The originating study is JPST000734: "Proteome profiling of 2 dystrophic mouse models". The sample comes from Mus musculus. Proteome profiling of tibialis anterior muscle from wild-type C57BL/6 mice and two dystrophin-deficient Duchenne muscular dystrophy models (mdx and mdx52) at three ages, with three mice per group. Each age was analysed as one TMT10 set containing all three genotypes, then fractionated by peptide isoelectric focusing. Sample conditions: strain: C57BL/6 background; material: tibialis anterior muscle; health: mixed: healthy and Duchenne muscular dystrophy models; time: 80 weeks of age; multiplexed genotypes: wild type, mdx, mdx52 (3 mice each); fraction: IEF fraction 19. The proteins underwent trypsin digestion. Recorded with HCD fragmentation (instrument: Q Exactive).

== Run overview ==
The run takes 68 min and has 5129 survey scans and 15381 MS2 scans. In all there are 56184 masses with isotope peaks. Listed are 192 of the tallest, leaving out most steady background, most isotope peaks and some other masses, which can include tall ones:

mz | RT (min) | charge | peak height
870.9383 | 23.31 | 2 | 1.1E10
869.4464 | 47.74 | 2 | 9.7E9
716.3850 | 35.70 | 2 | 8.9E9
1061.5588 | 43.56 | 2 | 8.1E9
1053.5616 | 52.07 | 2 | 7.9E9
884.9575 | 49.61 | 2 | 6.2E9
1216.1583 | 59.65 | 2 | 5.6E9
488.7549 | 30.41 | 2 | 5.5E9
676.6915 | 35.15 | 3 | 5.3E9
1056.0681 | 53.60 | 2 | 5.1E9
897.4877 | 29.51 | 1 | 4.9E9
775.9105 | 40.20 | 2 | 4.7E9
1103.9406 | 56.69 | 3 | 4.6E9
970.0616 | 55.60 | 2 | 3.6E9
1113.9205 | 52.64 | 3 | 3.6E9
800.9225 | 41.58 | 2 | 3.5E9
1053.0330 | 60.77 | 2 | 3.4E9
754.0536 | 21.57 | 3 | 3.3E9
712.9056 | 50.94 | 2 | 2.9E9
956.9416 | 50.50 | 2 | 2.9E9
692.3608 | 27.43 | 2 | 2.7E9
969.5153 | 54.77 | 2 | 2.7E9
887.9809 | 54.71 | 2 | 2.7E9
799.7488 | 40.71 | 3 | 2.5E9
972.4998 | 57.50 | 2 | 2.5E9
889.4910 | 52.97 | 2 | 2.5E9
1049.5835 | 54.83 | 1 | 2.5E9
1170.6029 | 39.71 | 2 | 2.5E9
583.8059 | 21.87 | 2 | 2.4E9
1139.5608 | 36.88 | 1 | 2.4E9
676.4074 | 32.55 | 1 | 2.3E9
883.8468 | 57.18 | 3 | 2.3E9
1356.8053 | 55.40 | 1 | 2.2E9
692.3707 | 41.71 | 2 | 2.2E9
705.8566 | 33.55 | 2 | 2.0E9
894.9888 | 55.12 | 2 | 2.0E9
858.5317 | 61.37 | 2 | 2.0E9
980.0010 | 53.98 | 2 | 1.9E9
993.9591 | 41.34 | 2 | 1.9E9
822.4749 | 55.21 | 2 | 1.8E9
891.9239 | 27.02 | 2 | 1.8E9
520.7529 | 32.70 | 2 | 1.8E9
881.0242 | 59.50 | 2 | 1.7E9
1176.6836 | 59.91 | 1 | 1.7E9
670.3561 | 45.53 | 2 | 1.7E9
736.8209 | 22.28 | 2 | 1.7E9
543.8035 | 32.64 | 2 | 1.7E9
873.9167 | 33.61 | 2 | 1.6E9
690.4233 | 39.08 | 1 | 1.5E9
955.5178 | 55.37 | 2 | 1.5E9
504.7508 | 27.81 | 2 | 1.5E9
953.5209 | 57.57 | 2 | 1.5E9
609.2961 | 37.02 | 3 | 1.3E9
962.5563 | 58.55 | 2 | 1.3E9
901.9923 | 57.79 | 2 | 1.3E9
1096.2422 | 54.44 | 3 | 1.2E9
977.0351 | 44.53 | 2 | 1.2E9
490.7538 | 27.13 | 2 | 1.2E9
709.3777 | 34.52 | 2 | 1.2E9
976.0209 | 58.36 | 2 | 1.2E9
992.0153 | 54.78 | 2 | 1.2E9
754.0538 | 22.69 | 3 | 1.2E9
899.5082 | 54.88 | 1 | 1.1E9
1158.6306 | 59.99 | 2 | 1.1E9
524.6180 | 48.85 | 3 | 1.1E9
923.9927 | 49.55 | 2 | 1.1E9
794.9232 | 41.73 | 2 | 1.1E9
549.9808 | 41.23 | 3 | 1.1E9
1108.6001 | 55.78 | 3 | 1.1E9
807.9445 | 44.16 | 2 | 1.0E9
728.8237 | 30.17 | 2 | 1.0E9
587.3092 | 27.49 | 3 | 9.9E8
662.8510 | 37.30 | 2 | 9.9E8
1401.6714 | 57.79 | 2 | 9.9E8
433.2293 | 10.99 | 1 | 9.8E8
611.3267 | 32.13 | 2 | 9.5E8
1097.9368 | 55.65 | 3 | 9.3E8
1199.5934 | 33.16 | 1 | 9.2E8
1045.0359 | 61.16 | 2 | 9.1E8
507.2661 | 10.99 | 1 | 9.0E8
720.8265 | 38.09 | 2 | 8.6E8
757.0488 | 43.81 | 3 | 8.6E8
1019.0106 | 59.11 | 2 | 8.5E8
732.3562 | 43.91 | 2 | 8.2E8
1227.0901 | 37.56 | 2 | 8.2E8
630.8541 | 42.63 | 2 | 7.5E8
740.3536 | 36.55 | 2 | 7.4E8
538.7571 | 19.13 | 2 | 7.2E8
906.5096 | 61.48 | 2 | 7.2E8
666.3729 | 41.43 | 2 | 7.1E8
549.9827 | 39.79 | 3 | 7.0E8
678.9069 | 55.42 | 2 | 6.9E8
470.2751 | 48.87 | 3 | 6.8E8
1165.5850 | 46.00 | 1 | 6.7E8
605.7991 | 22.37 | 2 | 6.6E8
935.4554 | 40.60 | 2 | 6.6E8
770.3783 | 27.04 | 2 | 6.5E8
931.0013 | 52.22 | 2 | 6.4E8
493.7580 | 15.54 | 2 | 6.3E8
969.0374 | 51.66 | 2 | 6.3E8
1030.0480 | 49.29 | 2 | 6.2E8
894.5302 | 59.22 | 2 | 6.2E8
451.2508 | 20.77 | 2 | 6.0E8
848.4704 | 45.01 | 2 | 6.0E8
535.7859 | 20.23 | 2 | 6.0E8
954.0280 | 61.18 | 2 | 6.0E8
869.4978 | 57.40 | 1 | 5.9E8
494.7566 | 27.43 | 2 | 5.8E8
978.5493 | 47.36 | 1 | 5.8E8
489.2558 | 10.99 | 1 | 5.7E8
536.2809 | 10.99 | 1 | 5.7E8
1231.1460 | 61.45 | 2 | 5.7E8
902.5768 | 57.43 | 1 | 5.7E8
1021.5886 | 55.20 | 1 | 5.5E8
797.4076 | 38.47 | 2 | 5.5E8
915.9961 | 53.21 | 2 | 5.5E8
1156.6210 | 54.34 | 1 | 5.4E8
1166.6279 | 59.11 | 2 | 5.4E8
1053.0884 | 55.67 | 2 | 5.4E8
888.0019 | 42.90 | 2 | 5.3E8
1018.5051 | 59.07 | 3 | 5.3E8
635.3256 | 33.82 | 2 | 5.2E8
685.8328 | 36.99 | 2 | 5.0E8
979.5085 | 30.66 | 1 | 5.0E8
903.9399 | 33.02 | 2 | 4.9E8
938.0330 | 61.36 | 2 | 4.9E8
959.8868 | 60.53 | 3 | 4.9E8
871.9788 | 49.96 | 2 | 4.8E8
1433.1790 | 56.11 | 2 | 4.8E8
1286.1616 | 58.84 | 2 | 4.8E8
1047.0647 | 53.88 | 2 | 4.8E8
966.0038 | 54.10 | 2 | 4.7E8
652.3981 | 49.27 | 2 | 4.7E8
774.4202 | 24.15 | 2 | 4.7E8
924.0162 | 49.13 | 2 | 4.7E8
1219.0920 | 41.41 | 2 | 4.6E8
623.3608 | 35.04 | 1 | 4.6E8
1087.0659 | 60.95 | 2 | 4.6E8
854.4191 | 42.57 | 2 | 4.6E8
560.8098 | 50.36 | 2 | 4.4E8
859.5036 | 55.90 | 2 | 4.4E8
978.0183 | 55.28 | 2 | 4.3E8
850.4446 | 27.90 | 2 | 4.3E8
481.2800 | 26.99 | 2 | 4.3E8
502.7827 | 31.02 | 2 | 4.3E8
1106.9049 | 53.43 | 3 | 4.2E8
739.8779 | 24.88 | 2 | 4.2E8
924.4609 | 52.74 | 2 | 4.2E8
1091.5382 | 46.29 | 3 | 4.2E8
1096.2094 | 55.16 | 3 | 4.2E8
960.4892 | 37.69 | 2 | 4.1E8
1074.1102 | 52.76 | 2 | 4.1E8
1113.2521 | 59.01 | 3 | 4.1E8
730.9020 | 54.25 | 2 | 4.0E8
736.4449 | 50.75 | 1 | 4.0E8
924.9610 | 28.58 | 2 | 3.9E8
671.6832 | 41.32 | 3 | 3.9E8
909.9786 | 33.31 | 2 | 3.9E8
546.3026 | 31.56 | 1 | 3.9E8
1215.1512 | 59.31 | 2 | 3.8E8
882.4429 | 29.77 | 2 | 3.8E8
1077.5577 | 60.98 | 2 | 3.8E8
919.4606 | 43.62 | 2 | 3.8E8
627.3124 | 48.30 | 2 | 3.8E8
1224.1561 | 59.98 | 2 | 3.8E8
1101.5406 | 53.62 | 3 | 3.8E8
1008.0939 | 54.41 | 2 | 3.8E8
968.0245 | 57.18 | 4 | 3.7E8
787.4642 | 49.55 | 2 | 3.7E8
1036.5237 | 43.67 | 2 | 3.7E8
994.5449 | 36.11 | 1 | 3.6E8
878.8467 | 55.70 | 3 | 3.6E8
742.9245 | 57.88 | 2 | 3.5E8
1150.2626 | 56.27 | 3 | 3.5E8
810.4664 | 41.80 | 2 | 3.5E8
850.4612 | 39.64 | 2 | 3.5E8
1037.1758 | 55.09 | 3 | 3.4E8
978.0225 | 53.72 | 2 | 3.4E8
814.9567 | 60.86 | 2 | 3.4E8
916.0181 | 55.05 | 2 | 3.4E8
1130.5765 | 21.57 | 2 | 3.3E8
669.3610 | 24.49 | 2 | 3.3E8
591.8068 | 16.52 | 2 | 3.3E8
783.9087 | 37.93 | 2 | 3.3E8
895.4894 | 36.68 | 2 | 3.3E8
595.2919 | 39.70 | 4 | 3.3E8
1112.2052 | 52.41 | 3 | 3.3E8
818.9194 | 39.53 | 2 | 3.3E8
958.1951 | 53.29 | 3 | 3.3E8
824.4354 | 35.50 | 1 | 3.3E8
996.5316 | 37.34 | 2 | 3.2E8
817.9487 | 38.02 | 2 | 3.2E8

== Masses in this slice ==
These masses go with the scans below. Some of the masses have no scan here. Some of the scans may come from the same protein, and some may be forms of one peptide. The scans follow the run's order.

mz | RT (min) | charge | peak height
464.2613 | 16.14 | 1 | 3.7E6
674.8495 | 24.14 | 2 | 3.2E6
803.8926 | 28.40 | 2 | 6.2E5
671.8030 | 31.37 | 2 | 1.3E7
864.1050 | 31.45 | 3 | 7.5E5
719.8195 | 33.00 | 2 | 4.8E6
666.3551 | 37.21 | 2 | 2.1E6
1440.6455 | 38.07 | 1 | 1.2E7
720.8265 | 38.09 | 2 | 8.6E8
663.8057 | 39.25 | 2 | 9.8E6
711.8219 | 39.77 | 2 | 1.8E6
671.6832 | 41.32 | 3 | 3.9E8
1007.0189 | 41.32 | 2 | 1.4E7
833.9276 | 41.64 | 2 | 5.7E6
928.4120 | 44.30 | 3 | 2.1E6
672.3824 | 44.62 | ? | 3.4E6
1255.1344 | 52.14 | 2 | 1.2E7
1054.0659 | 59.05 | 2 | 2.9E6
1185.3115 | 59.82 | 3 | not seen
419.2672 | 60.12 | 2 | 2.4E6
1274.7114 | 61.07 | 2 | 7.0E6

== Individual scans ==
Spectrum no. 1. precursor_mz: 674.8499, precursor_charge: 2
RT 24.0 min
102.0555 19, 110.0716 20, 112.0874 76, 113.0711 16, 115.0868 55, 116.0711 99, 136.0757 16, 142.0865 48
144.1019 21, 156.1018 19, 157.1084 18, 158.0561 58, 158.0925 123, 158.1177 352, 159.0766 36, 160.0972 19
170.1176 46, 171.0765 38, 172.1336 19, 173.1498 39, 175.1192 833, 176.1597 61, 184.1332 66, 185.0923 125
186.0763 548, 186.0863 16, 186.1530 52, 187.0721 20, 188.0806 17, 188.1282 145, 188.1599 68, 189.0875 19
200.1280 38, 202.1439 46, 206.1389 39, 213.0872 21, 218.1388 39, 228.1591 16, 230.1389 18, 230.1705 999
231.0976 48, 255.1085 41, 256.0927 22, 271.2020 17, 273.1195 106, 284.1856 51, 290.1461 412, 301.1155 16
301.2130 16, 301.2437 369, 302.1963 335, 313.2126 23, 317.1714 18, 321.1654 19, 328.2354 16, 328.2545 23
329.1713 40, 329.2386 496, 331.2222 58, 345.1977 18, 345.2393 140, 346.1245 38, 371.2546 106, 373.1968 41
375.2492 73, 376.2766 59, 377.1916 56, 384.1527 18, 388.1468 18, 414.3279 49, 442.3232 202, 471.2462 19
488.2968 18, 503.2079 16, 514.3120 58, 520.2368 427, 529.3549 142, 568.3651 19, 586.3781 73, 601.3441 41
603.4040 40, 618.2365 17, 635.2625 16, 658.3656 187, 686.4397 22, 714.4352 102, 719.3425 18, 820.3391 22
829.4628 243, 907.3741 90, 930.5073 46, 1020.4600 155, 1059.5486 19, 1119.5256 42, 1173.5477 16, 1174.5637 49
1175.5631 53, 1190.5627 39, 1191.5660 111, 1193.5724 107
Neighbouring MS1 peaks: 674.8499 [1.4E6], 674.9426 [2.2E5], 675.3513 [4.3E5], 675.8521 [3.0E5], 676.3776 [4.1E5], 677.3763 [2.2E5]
Peaks accounted for: 175.1192 [y1], 290.1461 [y2], 520.2368 [y4], 635.2625 [y5], 820.3391 [y7], 907.3741 [y8], 1020.4600 [y9], 329.2386 [b1], 442.3232 [b2], 529.3549 [b3], 586.3781 [b4], 714.4352 [b5], 829.4628 [b6], 930.5073 [b7], 1059.5486 [b8], 157.1084 [y1-H2O], 158.0925 [y1-NH3], 273.1195 [y2-NH3], 503.2079 [y4-NH3], 618.2365 [y5-NH3], 568.3651 [b4-H2O], 301.2437 [a1], 414.3279 [a2], 686.4397 [a5], 186.0863 [internal GQ], 213.0872 [internal TE-H2O], 231.0976 [internal TE], 301.1155 [internal GQD], 346.1245 [internal DTE], 388.1468 [internal SGQD], 102.0555 [immonium E], 112.0874 [immonium R-NH3], 230.1705 [whole tag]
Assignment: [TMT6plex]-VLSGQDTEDR - secure
Protein: Vesicle transport protein SFT2B (Sft2d2, Q8VD57)

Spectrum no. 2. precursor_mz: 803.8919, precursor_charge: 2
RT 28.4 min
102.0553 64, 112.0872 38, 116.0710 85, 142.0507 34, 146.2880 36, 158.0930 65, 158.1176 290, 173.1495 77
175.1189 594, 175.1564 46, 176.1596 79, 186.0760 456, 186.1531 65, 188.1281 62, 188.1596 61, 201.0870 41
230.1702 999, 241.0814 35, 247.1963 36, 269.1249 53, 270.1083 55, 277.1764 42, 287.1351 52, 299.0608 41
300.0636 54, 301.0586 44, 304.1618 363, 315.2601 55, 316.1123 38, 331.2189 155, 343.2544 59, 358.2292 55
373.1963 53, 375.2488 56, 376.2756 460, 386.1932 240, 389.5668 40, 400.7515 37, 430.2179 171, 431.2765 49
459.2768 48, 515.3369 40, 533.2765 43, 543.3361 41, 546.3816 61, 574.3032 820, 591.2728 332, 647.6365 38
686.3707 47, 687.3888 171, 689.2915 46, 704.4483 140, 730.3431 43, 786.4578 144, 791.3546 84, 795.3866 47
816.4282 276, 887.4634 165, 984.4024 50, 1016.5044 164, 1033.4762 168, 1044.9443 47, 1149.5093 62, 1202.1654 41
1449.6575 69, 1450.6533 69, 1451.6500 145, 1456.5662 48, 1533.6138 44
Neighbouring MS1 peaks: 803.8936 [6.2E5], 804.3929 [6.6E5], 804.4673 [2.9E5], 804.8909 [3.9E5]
Peaks accounted for: 175.1189 [y1], 304.1618 [y2], 591.2728 [y5], 791.3546 [y7], 1033.4762 [y9], 331.2189 [b1], 459.2768 [b2], 574.3032 [b3], 687.3888 [b4], 816.4282 [b5], 887.4634 [b6], 1016.5044 [b7], 158.0930 [y1-NH3], 287.1351 [y2-NH3], 431.2765 [a2], 795.3866 [prec-NH3++], 201.0870 [internal EA], 102.0553 [immonium E], 112.0872 [immonium R-NH3], 230.1702 [whole tag]
Assignment: [TMT6plex]-TQDIEAEASEER - secure
Protein: Isoform 2 of Sarcalumenin (Srl, Q7TQ48-1)

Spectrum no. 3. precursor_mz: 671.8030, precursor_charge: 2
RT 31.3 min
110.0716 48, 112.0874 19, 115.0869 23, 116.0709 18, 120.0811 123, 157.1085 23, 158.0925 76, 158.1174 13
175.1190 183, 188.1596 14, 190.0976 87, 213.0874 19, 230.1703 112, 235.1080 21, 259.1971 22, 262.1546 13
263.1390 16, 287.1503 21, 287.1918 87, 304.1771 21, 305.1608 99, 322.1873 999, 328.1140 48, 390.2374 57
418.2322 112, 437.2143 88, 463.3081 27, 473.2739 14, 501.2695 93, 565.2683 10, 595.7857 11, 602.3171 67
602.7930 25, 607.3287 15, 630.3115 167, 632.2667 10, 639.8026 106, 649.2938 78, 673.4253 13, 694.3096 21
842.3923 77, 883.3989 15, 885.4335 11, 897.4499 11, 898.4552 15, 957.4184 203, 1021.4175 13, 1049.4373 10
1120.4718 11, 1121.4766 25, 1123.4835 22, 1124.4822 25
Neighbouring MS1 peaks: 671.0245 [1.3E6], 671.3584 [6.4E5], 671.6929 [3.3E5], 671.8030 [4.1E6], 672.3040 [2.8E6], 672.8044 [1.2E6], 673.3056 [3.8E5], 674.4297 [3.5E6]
Peaks accounted for: 175.1190 [y1], 322.1873 [y2], 437.2143 [y3], 649.2938 [y5], 287.1918 [b1], 418.2322 [b2], 565.2683 [b3], 694.3096 [b4], 1021.4175 [b7], 157.1085 [y1-H2O], 158.0925 [y1-NH3], 304.1771 [y2-H2O], 305.1608 [y2-NH3], 632.2667 [y5-NH3], 501.2695 [b3-CH4SO], 630.3115 [b4-CH4SO], 842.3923 [b6-CH4SO], 957.4184 [b7-CH4SO], 259.1971 [a1], 390.2374 [a2], 639.8026 [prec-CH4SO++], 213.0874 [internal PD], 328.1140 [internal PDD], 112.0874 [immonium R-NH3], 120.0811 [immonium F], 230.1703 [whole tag]
Assignment: [TMT6plex]-GMM[Oxidation]EPDDFR - secure
Protein: Alpha-actinin-3 (Actn3, O88990)

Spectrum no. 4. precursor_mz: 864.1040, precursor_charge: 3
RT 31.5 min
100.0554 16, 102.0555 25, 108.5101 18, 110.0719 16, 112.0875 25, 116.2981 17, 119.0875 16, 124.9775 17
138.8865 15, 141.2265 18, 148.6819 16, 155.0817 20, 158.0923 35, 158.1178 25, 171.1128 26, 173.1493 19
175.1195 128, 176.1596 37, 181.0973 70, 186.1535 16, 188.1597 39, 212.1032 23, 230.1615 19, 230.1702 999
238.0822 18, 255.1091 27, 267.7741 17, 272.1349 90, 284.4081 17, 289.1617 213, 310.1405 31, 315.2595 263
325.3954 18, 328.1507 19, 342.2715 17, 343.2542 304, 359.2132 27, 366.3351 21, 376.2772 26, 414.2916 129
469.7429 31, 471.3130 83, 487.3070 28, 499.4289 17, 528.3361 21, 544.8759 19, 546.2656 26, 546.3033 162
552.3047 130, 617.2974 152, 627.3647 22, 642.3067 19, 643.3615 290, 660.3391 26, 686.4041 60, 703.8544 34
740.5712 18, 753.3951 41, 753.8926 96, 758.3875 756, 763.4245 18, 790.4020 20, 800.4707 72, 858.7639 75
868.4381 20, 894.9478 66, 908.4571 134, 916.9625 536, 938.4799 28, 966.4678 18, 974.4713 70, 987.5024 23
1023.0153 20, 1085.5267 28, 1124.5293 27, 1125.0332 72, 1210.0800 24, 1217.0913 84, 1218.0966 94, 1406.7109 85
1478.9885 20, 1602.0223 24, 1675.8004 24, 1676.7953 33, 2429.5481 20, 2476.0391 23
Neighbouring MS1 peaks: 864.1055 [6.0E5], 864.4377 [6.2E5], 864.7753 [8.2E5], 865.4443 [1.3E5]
Peaks accounted for: 175.1195 [y1], 289.1617 [y2], 546.2656 [y4], 617.2974 [y5], 552.3047 [y7++], 660.3391 [y9++], 1406.7109 [y10], 703.8544 [y10++], 753.3951 [y11++], 868.4381 [y13++], 916.9625 [y14++], 974.4713 [y15++], 1124.5293 [y19++], 343.2542 [b1], 414.2916 [b2], 471.3130 [b3], 528.3361 [b4], 643.3615 [b5], 758.3875 [b6], 1085.5267 [b9], 987.5024 [b15++], 1023.0153 [b16++], 158.0923 [y1-NH3], 272.1349 [y2-NH3], 908.4571 [y14-NH3++], 938.4799 [b8-H2O], 315.2595 [a1], 310.1405 [internal PTE-H2O], 328.1507 [internal PTE], 487.3070 [internal EK[TMT6plex]], 686.4041 [internal K[TMT6plex]EAQ], 102.0555 [immonium E], 112.0875 [immonium R-NH3], 230.1702 [whole tag]
Assignment: [TMT6plex]-IAGGDDPTEVSSEK[TMT6plex]EAQENR - secure
Protein: Kinesin family member 13B (Kif13b, A0A286YCV9)

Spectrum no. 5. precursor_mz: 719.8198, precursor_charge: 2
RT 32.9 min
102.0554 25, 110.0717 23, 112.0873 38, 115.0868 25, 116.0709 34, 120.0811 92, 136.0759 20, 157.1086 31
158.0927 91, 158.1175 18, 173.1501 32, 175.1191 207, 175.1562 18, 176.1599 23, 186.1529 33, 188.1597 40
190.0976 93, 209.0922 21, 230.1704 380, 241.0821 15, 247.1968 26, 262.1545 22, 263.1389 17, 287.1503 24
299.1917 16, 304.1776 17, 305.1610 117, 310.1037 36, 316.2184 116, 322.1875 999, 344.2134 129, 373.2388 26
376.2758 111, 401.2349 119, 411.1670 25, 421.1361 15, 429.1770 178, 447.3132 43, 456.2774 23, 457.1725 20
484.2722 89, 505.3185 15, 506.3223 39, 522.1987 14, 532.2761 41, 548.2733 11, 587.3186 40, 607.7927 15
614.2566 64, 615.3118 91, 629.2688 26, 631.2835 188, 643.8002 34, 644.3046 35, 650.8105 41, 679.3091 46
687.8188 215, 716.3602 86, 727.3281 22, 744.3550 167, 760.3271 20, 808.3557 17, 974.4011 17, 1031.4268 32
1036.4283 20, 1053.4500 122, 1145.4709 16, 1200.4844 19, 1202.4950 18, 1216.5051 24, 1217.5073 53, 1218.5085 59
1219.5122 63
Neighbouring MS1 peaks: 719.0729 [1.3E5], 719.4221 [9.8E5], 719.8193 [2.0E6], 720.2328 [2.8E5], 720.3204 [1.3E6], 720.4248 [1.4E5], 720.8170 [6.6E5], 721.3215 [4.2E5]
Peaks accounted for: 175.1191 [y1], 322.1875 [y2], 631.2835 [y5], 760.3271 [y6], 344.2134 [b1], 401.2349 [b2], 532.2761 [b3], 679.3091 [b4], 808.3557 [b5], 157.1086 [y1-H2O], 158.0927 [y1-NH3], 304.1776 [y2-H2O], 305.1610 [y2-NH3], 614.2566 [y5-NH3], 974.4011 [y8-CH4SO], 1031.4268 [y9-CH4SO], 615.3118 [b4-CH4SO], 744.3550 [b5-CH4SO], 1053.4500 [b8-CH4SO], 316.2184 [a1], 373.2388 [a2], 687.8188 [prec-CH4SO++], 310.1037 [internal PD[Dehydrated]D], 457.1725 [internal PD[Dehydrated]DF], 102.0554 [immonium E], 112.0873 [immonium R-NH3], 120.0811 [immonium F], 230.1704 [whole tag]
Assignment: [TMT6plex]-NGMM[Oxidation]EPD[Dehydrated]DFR - uncertain / [TMT6plex]-NGM[Oxidation]MEPD[Dehydrated]DFR - outside chance / [TMT6plex]-NGM[Oxidation]MEPDD[Dehydrated]FR - outside chance
Protein: Alpha-actinin-3 (Actn3, O88990)

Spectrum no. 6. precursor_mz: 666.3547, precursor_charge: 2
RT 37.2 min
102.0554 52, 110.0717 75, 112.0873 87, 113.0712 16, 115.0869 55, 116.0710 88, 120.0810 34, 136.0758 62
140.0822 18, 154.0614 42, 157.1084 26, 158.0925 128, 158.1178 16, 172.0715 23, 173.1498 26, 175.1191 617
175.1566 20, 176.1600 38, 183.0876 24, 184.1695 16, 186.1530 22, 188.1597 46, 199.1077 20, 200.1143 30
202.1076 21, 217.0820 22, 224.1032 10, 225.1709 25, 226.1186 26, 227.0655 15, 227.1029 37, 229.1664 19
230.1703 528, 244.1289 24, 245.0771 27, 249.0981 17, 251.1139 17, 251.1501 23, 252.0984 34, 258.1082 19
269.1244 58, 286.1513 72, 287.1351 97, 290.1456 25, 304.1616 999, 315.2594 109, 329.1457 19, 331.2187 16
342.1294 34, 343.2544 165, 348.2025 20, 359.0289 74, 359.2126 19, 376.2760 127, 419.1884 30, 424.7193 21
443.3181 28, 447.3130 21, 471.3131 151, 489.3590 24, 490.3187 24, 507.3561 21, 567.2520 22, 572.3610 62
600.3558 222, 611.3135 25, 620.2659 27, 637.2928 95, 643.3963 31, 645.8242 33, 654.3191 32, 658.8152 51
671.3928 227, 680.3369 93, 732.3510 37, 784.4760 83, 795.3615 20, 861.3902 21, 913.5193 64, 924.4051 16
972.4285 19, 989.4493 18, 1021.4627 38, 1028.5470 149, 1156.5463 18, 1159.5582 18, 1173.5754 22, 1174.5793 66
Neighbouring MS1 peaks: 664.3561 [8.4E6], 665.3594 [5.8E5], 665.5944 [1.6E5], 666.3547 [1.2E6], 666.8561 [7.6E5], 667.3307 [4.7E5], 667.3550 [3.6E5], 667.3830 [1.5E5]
Peaks accounted for: 175.1191 [y1], 304.1616 [y2], 419.1884 [y3], 732.3510 [y6], 861.3902 [y7], 989.4493 [y8], 343.2544 [b1], 471.3131 [b2], 600.3558 [b3], 671.3928 [b4], 784.4760 [b5], 913.5193 [b6], 1028.5470 [b7], 157.1084 [y1-H2O], 158.0925 [y1-NH3], 286.1513 [y2-H2O], 287.1351 [y2-NH3], 972.4285 [y8-NH3], 315.2594 [a1], 443.3181 [a2], 572.3610 [a3], 643.3963 [a4], 217.0820 [internal ED-CO], 227.0655 [internal ED-H2O], 245.0771 [internal ED], 258.1082 [internal QE], 329.1457 [internal QEA], 102.0554 [immonium E], 112.0873 [immonium R-NH3], 230.1703 [whole tag]
Assignment: [TMT6plex]-LQEALEDER - secure
Protein: Switch-associated protein 70 (Swap70, Q6A028)

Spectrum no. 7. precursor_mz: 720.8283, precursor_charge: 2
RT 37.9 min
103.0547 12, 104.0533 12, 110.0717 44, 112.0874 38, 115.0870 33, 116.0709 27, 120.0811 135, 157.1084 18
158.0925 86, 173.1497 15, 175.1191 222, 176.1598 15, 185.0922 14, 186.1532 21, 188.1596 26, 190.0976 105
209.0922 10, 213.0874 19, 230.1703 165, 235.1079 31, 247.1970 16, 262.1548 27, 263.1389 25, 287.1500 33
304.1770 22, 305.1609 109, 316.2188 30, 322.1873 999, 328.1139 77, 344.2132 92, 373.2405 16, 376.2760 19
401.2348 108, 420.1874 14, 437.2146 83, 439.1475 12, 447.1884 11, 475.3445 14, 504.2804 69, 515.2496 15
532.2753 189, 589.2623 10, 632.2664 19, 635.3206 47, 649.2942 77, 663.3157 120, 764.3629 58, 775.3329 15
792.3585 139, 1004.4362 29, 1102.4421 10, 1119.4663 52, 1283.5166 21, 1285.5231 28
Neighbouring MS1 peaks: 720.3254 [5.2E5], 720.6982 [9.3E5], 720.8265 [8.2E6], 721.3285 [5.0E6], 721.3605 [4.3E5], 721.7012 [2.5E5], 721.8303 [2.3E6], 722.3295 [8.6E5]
Relative to scan 3, this peptide measures about 98.05 Da heavier. The peaks in common include that scan's y1, y2, y3 and y5. Moved by the same mass: that scan's b3 to 663.3157 (b4 here), b4 to 792.3585 (b5 here), b7 to 1119.4663 (b8 here).
Peaks accounted for: 175.1191 [y1], 322.1873 [y2], 437.2146 [y3], 649.2942 [y5], 344.2132 [b1], 401.2348 [b2], 532.2753 [b3], 663.3157 [b4], 792.3585 [b5], 1004.4362 [b7], 1119.4663 [b8], 157.1084 [y1-H2O], 158.0925 [y1-NH3], 304.1770 [y2-H2O], 305.1609 [y2-NH3], 420.1874 [y3-NH3], 632.2664 [y5-NH3], 515.2496 [b3-NH3], 775.3329 [b5-NH3], 1102.4421 [b8-NH3], 316.2188 [a1], 373.2405 [a2], 504.2804 [a3], 635.3206 [a4], 764.3629 [a5], 185.0922 [internal PD-CO], 213.0874 [internal PD], 328.1139 [internal PDD], 104.0533 [immonium M], 112.0874 [immonium R-NH3], 120.0811 [immonium F], 230.1703 [whole tag]
Assignment: [TMT6plex]-NGMMEPDDFR - secure
Protein: Alpha-actinin-3 (Actn3, O88990)

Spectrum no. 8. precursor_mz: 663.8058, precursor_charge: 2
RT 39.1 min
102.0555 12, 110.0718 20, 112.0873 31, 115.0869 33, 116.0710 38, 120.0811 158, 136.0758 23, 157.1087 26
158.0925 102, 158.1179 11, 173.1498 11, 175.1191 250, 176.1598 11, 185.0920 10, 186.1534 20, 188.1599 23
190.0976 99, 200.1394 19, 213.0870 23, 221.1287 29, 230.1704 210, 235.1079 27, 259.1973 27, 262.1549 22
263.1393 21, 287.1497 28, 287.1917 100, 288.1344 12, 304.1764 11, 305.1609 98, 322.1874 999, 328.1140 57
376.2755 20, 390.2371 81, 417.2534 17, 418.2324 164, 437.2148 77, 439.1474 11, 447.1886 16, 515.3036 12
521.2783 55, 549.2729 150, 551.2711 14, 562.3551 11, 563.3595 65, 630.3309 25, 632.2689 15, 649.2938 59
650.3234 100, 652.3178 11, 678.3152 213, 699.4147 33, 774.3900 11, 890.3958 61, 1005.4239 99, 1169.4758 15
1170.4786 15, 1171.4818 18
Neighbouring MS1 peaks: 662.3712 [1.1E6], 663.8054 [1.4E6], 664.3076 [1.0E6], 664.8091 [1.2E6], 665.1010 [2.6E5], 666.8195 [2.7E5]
Compared with scan 3, this peptide measures about 15.99 Da lighter. The peaks in common include that scan's b1, b2, y1, y2, y3 and y5. Moved by the same mass: scan 3's b3 to 549.2729, b4 to 678.3152, b7 to 1005.4239.
Peaks accounted for: 175.1191 [y1], 322.1874 [y2], 437.2148 [y3], 649.2938 [y5], 287.1917 [b1], 418.2324 [b2], 549.2729 [b3], 678.3152 [b4], 890.3958 [b6], 1005.4239 [b7], 157.1087 [y1-H2O], 158.0925 [y1-NH3], 304.1764 [y2-H2O], 305.1609 [y2-NH3], 632.2689 [y5-NH3], 259.1973 [a1], 390.2371 [a2], 521.2783 [a3], 650.3234 [a4], 185.0920 [internal PD-CO], 213.0870 [internal PD], 328.1140 [internal PDD], 102.0555 [immonium E], 112.0873 [immonium R-NH3], 120.0811 [immonium F], 230.1704 [whole tag]
Assignment: [TMT6plex]-GMMEPDDFR - secure
Protein: Alpha-actinin-3 (Actn3, O88990)

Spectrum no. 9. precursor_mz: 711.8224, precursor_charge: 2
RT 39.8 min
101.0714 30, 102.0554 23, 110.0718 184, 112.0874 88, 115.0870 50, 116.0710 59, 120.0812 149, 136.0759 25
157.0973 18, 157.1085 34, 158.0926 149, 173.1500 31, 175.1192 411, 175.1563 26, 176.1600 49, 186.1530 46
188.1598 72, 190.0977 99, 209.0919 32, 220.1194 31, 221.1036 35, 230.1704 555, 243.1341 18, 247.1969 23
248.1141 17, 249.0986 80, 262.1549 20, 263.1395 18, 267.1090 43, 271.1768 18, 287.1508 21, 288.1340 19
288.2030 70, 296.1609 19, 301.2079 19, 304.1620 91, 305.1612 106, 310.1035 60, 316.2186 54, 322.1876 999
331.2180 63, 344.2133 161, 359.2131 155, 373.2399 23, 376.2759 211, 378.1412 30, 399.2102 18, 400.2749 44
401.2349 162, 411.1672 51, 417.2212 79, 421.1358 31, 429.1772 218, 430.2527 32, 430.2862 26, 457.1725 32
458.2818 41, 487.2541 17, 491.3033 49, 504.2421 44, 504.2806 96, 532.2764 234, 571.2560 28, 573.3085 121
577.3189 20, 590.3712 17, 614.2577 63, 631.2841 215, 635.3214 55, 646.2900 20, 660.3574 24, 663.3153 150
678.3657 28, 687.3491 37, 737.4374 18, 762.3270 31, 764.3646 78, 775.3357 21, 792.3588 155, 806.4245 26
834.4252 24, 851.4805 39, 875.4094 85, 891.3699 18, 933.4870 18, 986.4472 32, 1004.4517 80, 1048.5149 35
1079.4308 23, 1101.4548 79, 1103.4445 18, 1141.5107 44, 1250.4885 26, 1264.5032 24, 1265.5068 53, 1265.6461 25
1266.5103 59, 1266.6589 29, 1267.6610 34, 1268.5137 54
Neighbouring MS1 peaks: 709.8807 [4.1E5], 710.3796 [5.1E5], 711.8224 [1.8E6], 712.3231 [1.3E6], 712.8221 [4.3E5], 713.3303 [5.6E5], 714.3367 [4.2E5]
Relative to scan 7, the neutral mass is about 18.01 Da lighter. Recurring here: that scan's b1, b2, b3, b4, b5, y1 and y2. Shifted by that mass: scan 7's b8 to 1101.4548, y5 to 631.2841.
Peaks accounted for: 175.1192 [y1], 322.1876 [y2], 631.2841 [y5], 891.3699 [y7], 1079.4308 [y9], 344.2133 [b1], 401.2349 [b2], 532.2764 [b3], 663.3153 [b4], 792.3588 [b5], 1101.4548 [b8], 157.1085 [y1-H2O], 158.0926 [y1-NH3], 305.1612 [y2-NH3], 614.2577 [y5-NH3], 646.2900 [b4-NH3], 775.3357 [b5-NH3], 316.2186 [a1], 373.2399 [a2], 504.2806 [a3], 635.3214 [a4], 764.3646 [a5], 310.1035 [internal PDD[Dehydrated]], 457.1725 [internal PDD[Dehydrated]F], 102.0554 [immonium E], 112.0874 [immonium R-NH3], 120.0812 [immonium F], 230.1704 [whole tag]
Assignment: [TMT6plex]-NGMMEPDD[Dehydrated]FR - favoured / [TMT6plex]-NGMMEPD[Dehydrated]DFR - outside chance
Protein: Alpha-actinin-3 (Actn3, O88990)

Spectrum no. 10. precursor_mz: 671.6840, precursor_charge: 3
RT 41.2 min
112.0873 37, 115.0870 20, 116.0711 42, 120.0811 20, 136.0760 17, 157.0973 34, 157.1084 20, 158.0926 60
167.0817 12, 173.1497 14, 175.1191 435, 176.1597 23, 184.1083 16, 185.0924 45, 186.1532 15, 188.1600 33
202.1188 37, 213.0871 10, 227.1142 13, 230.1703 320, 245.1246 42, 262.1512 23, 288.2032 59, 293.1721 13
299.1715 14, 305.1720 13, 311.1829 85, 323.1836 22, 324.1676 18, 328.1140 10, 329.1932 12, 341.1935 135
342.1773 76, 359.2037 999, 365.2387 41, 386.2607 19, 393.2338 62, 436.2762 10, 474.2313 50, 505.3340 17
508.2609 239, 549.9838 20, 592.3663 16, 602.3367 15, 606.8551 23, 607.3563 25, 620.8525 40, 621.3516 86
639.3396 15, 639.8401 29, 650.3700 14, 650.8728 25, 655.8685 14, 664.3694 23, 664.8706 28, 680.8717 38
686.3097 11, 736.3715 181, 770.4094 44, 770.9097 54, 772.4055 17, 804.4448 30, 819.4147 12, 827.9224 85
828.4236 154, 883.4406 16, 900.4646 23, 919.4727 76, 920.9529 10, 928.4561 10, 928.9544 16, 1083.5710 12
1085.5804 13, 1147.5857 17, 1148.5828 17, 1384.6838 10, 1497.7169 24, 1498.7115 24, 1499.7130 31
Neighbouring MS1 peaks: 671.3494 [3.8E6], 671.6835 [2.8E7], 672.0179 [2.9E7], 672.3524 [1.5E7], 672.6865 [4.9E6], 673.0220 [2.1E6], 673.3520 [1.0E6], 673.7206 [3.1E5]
Peaks accounted for: 175.1191 [y1], 262.1512 [y2], 359.2037 [y3], 474.2313 [y4], 686.3097 [y6], 639.3396 [y9++], 393.2338 [b1], 508.2609 [b2], 736.3715 [b4], 883.4406 [b5], 620.8525 [b6++], 664.3694 [b7++], 770.4094 [b9++], 827.9224 [b10++], 157.1084 [y1-H2O], 158.0926 [y1-NH3], 245.1246 [y2-NH3], 341.1935 [y3-H2O], 342.1773 [y3-NH3], 819.4147 [b10-NH3++], 365.2387 [a1], 157.0973 [internal SP-CO], 167.0817 [internal SP-H2O], 185.0924 [internal SP], 213.0871 [internal PD], 328.1140 [internal PDD], 505.3340 [internal FK[TMT6plex]], 592.3663 [internal FK[TMT6plex]S], 112.0873 [immonium R-NH3], 120.0811 [immonium F], 136.0760 [immonium Y], 230.1703 [whole tag], 664.8706 [b7++ isotope], 770.9097 [b9++ isotope], 828.4236 [b10++ isotope]
Assignment: [TMT6plex]-YDLDFK[TMT6plex]SPDDPSR - secure
Protein: Alpha-enolase (Eno1, P17182)

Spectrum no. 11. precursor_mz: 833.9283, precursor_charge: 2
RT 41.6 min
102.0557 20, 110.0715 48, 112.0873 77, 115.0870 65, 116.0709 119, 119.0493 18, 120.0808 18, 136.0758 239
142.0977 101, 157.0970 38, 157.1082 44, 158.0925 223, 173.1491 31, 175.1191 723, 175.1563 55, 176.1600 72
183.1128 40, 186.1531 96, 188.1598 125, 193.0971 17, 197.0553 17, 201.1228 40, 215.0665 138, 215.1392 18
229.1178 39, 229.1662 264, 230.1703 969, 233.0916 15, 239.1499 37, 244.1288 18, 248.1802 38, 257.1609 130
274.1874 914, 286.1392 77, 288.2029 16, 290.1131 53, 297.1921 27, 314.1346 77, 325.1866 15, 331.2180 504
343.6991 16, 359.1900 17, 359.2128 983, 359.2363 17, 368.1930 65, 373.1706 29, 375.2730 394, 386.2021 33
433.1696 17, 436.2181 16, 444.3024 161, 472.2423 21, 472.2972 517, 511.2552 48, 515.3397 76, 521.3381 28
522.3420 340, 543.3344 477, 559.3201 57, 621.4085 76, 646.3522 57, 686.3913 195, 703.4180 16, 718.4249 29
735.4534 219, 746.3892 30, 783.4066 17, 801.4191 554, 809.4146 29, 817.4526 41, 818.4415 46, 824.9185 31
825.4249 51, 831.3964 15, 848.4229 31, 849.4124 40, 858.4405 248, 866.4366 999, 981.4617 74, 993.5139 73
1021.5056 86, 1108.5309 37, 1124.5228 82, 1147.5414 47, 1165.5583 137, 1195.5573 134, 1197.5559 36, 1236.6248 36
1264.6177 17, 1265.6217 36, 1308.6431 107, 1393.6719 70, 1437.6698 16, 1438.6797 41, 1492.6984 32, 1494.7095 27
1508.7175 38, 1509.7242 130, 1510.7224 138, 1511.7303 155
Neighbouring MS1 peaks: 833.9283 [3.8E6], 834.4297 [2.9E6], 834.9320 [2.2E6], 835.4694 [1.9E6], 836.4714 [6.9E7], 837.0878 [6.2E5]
Peaks accounted for: 175.1191 [y1], 274.1874 [y2], 559.3201 [y5], 646.3522 [y6], 809.4146 [y7], 866.4366 [y8], 981.4617 [y9], 1124.5228 [y10], 1195.5573 [y11], 1308.6431 [y12], 359.2128 [b1], 472.2972 [b2], 543.3344 [b3], 686.3913 [b4], 801.4191 [b5], 858.4405 [b6], 1021.5056 [b7], 1108.5309 [b8], 1165.5583 [b9], 1264.6177 [b10], 1393.6719 [b11], 157.1082 [y1-H2O], 158.0925 [y1-NH3], 257.1609 [y2-NH3], 386.2021 [y3-NH3], 848.4229 [y8-H2O], 849.4124 [y8-NH3], 783.4066 [b5-H2O], 1147.5414 [b9-H2O], 331.2180 [a1], 444.3024 [a2], 515.3397 [a3], 993.5139 [a7], 1236.6248 [a10], 824.9185 [prec-H2O++], 157.0970 [internal GV], 201.1228 [internal VE-CO], 229.1178 [internal VE], 244.1288 [internal SGV], 286.1392 [internal GVE], 373.1706 [internal SGVE], 102.0557 [immonium E], 112.0873 [immonium R-NH3], 136.0758 [immonium Y], 230.1703 [whole tag], 825.4249 [prec-H2O++ isotope]
Assignment: [TMT6plex]-ELAE[Methyl]DGYSGVEVR - probable
Protein: Small ribosomal subunit protein uS3 (Rps3, P62908)

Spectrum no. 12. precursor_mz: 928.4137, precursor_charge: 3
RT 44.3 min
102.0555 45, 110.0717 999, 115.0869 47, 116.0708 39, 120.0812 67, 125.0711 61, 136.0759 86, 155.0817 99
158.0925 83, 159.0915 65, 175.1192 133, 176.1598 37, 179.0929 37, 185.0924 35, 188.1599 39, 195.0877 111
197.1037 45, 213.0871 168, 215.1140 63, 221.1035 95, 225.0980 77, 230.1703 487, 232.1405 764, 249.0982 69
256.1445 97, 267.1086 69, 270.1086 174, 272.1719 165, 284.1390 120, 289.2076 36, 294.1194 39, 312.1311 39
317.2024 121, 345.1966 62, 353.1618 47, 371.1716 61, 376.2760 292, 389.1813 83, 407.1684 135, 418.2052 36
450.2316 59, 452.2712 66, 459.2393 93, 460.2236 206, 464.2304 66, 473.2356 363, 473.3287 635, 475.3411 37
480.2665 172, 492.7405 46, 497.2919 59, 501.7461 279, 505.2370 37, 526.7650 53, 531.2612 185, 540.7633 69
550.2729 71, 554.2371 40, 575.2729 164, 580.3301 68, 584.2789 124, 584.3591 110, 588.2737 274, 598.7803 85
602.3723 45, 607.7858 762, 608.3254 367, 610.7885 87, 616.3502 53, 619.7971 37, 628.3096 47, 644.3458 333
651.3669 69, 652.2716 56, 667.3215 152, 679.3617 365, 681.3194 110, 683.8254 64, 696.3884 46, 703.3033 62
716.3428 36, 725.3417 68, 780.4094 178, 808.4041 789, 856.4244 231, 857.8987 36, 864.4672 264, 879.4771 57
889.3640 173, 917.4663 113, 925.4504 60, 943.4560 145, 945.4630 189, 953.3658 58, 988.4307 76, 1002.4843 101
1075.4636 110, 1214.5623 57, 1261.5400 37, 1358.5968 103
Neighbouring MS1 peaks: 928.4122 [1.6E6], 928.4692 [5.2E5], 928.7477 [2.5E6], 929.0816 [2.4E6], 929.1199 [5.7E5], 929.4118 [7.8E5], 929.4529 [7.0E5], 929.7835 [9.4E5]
Peaks accounted for: 175.1192 [y1], 232.1405 [y2], 418.2052 [y4], 505.2370 [y5], 652.2716 [y6], 953.3658 [y9], 317.2024 [b1], 480.2665 [b2], 608.3254 [b3], 679.3617 [b4], 808.4041 [b5], 945.4630 [b6], 473.2356 [b6++], 1002.4843 [b7], 501.7461 [b7++], 550.2729 [b8++], 1214.5623 [b9], 607.7858 [b9++], 681.3194 [b10++], 158.0925 [y1-NH3], 215.1140 [y2-NH3], 588.2737 [y6-CH4SO], 703.3033 [y7-CH4SO], 889.3640 [y9-CH4SO], 988.4307 [y10-CH4SO], 1075.4636 [y11-CH4SO], 1261.5400 [y12-CH4SO], 1358.5968 [y13-CH4SO], 464.2304 [b6-H2O++], 492.7405 [b7-H2O++], 598.7803 [b9-H2O++], 289.2076 [a1], 452.2712 [a2], 580.3301 [a3], 651.3669 [a4], 780.4094 [a5], 917.4663 [a6], 155.0817 [internal GP], 185.0924 [internal PD-CO], 195.0877 [internal HG], 213.0871 [internal PD], 249.0982 [internal EH-H2O], 256.1445 [internal PW-CO], 267.1086 [internal EH], 270.1086 [internal GPD], 284.1390 [internal PW], 353.1618 [internal PWS-H2O], 371.1716 [internal PWS], 407.1684 [internal HGPD], 102.0555 [immonium E], 110.0717 [immonium H], 120.0812 [immonium F], 136.0759 [immonium Y], 159.0915 [immonium W], 230.1703 [whole tag]
Assignment: [TMT6plex]-SYQAEHGPDFPWSVGEDM[Oxidation]SADGR - secure
Protein: Phosphatidylserine lipase ABHD16A (Abhd16a, Q9Z1Q2)

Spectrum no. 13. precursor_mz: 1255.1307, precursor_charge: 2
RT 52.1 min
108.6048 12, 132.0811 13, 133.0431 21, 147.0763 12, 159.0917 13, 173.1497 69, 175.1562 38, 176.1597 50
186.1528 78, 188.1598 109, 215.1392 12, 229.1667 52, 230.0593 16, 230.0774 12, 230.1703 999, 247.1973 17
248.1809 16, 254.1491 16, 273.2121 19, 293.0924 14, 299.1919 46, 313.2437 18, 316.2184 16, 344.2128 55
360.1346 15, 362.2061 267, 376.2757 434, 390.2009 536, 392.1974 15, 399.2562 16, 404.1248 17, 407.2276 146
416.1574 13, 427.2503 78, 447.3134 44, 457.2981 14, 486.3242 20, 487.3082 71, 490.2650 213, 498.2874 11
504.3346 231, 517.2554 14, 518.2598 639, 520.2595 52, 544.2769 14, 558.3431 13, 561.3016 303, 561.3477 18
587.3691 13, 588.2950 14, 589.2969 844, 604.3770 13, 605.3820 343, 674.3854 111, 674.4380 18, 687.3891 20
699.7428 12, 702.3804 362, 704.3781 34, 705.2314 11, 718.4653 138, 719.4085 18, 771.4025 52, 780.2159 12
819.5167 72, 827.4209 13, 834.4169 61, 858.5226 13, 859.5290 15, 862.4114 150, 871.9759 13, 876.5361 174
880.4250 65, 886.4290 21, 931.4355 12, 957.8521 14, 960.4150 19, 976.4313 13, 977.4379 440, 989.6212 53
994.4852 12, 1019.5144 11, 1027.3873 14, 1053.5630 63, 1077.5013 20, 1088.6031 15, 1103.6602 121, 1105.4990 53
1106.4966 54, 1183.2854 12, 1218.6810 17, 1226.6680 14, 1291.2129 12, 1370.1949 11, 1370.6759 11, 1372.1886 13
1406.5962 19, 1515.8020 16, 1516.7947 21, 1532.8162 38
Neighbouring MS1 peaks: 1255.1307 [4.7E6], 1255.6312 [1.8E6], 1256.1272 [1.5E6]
Peaks accounted for: 376.2757 [y1], 504.3346 [y2], 605.3820 [y3], 718.4653 [y4], 819.5167 [y5], 876.5361 [y6], 989.6212 [y7], 1103.6602 [y8], 1218.6810 [y9], 1532.8162 [y11], 390.2009 [b1], 518.2598 [b2], 589.2969 [b3], 702.3804 [b4], 862.4114 [b5], 977.4379 [b6], 1105.4990 [b7], 1406.5962 [b9], 486.3242 [y2-H2O], 487.3082 [y2-NH3], 587.3691 [y3-H2O], 858.5226 [y6-H2O], 1515.8020 [y11-NH3], 960.4150 [b6-NH3], 362.2061 [a1], 490.2650 [a2], 561.3016 [a3], 674.3854 [a4], 834.4169 [a5], 1077.5013 [a7], 215.1392 [internal TL], 230.0774 [internal DN], 404.1248 [internal C[Carbamidomethyl]DQ], 416.1574 [internal WDN], 133.0431 [immonium C(cam)], 159.0917 [immonium W], 230.1703 [whole tag], 1106.4966 [b7 isotope], 1516.7947 [y11-NH3 isotope]
Assignment: [TMT6plex]-C[Carbamidomethyl]QAIC[Carbamidomethyl]DQWDNLGTLTQK[TMT6plex] - secure
Protein: Alpha-actinin-3 (Actn3, O88990)

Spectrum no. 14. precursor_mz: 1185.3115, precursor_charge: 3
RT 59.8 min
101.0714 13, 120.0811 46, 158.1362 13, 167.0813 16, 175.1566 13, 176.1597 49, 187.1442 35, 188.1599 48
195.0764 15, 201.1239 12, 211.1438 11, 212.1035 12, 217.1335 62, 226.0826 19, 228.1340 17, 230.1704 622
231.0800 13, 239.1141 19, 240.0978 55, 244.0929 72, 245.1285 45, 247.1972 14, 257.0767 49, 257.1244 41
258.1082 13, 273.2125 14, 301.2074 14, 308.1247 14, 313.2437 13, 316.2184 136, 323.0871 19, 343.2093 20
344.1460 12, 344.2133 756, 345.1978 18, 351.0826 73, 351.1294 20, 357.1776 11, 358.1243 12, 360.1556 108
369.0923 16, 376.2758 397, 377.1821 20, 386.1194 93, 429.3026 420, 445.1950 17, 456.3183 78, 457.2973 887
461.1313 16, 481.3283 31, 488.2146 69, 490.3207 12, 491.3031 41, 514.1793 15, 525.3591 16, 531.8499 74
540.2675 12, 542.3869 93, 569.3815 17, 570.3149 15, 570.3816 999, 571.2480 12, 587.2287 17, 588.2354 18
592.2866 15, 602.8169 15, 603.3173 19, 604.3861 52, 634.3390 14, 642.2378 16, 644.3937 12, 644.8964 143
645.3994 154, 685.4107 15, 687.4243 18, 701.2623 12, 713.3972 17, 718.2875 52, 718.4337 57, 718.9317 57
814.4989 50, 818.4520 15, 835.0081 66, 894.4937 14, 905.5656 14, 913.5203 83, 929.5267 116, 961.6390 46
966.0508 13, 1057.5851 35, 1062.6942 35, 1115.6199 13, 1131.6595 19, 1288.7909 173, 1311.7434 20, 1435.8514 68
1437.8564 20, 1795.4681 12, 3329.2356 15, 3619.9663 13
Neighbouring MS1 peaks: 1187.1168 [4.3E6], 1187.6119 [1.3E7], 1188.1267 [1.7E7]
Peaks accounted for: 376.2758 [y1], 491.3031 [y2], 604.3861 [y3], 961.6390 [y4], 481.3283 [y4++], 1062.6942 [y5], 531.8499 [y5++], 1288.7909 [y7], 644.8964 [y7++], 1435.8514 [y8], 718.4337 [y8++], 344.2133 [b1], 457.2973 [b2], 570.3816 [b3], 814.4989 [b5], 929.5267 [b6], 1057.5851 [b7], 1115.6199 [y15-H2O++], 316.2184 [a1], 429.3026 [a2], 542.3869 [a3], 211.1438 [internal IP], 217.1335 [internal PF-CO], 228.1340 [internal LN], 244.0929 [internal DQ], 245.1285 [internal PF], 344.1460 [internal IDD], 357.1776 [internal LNE], 360.1556 [internal PFD], 445.1950 [internal TIDD], 488.2146 [internal PFDQ], 685.4107 [internal PETK[TMT6plex]], 687.4243 [internal TK[TMT6plex]LD], 913.5203 [internal PETK[TMT6plex]LD], 101.0714 [immonium Q], 120.0811 [immonium F], 230.1704 [whole tag], 645.3994 [y7++ isotope], 718.9317 [y8++ isotope]
Assignment: [TMT6plex]-NIIPFDQM[Oxidation]TIDDLNEIFPETK[TMT6plex]LDK[TMT6plex] picked at isotope +1 - secure
Protein: ATP synthase peripheral stalk subunit d, mitochondrial (Atp5pd, Q9DCX2)

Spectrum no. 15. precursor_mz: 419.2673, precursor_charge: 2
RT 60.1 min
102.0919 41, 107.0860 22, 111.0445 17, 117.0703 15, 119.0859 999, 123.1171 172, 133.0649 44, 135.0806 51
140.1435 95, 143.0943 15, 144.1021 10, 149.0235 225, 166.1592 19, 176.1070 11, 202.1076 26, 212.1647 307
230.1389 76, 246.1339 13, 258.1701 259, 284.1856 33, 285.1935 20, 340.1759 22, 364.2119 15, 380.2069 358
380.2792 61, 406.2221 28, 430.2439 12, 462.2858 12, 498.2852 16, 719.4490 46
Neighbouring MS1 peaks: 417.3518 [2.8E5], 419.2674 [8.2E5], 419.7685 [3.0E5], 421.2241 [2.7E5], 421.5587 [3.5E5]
Peaks accounted for: -
Assignment: no reliable match

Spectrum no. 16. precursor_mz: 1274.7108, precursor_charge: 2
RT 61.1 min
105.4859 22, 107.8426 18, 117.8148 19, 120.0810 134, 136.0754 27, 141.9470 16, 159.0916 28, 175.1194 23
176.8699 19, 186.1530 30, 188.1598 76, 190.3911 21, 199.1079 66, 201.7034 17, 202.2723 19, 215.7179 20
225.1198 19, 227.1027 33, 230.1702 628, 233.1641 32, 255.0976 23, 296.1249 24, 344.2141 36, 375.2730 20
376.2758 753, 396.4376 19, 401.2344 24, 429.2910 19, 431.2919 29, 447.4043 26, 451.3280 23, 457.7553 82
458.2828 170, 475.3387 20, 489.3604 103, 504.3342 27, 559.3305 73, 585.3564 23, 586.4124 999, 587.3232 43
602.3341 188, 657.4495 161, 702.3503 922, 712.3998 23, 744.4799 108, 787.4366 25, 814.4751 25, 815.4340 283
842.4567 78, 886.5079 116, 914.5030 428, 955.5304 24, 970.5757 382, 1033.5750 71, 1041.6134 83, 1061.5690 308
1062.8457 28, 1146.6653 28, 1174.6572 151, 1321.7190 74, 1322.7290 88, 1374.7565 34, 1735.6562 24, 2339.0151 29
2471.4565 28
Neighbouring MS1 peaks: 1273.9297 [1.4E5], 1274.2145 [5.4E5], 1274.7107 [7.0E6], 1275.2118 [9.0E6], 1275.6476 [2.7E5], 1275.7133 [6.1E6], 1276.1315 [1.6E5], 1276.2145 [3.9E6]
Peaks accounted for: 376.2758 [y1], 489.3604 [y2], 586.4124 [y3], 657.4495 [y4], 744.4799 [y5], 970.5757 [y7], 1041.6134 [y8], 1374.7565 [y10], 458.2828 [b1], 587.3232 [b2], 702.3503 [b3], 815.4340 [b4], 914.5030 [b5], 1061.5690 [b6], 1174.6572 [b7], 1321.7190 [b8], 559.3305 [a2], 787.4366 [a4], 886.5079 [a5], 1033.5750 [a6], 1146.6653 [a7], 199.1079 [internal PE-CO], 227.1027 [internal PE], 120.0810 [immonium F], 159.0916 [immonium W], 230.1702 [whole tag], 1322.7290 [b8 isotope]
Assignment: [TMT6plex]-K[Succinyl]EDLVFIFWAPESAPLK[TMT6plex] - probable
Protein: Cofilin-2 (Cfl2, P45591)

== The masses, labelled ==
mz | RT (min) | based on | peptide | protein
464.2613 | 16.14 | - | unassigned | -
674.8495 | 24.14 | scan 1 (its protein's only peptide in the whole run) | [TMT6plex]-VLSGQDTEDR | Sft2d2 (rests on one peptide)
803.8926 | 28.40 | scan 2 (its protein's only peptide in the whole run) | [TMT6plex]-TQDIEAEASEER | Srl (rests on one peptide)
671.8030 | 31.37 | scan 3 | [TMT6plex]-GMM[Oxidation]EPDDFR | Actn3
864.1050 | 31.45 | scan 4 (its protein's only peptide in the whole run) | [TMT6plex]-IAGGDDPTEVSSEK[TMT6plex]EAQENR | Kif13b (rests on one peptide)
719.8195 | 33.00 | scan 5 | [TMT6plex]-NGMM[Oxidation]EPD[Dehydrated]DFR (site uncertain) | Actn3
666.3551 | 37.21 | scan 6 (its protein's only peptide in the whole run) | [TMT6plex]-LQEALEDER | Swap70 (rests on one peptide)
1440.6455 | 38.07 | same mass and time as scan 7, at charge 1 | [TMT6plex]-NGMMEPDDFR | Actn3
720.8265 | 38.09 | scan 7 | [TMT6plex]-NGMMEPDDFR | Actn3
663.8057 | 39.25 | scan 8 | [TMT6plex]-GMMEPDDFR | Actn3
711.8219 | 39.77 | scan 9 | [TMT6plex]-NGMMEPDD[Dehydrated]FR (site uncertain) | Actn3
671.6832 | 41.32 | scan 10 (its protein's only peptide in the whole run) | [TMT6plex]-YDLDFK[TMT6plex]SPDDPSR | Eno1 (rests on one peptide)
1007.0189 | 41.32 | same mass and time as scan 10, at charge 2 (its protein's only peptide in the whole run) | [TMT6plex]-YDLDFK[TMT6plex]SPDDPSR | Eno1 (rests on one peptide)
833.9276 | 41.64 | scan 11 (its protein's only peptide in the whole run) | [TMT6plex]-ELAE[Methyl]DGYSGVEVR | Rps3 (rests on one peptide)
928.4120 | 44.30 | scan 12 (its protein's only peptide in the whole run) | [TMT6plex]-SYQAEHGPDFPWSVGEDM[Oxidation]SADGR | Abhd16a (rests on one peptide)
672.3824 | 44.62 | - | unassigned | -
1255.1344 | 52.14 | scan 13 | [TMT6plex]-C[Carbamidomethyl]QAIC[Carbamidomethyl]DQWDNLGTLTQK[TMT6plex] | Actn3
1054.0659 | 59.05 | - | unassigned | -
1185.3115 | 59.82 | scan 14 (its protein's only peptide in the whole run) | [TMT6plex]-NIIPFDQM[Oxidation]TIDDLNEIFPETK[TMT6plex]LDK[TMT6plex] picked at isotope +1 | Atp5pd (rests on one peptide)
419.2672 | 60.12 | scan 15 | unassigned | -
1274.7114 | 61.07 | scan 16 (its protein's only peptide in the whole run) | [TMT6plex]-K[Succinyl]EDLVFIFWAPESAPLK[TMT6plex] | Cfl2 (rests on one peptide)

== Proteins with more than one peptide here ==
- Scans 3, 5, 7, 8, 9 and 13: 3 peptides of Alpha-actinin-3 (Actn3, O88990). These scans cover residues 489-505 and 776-785 of its 900 residues.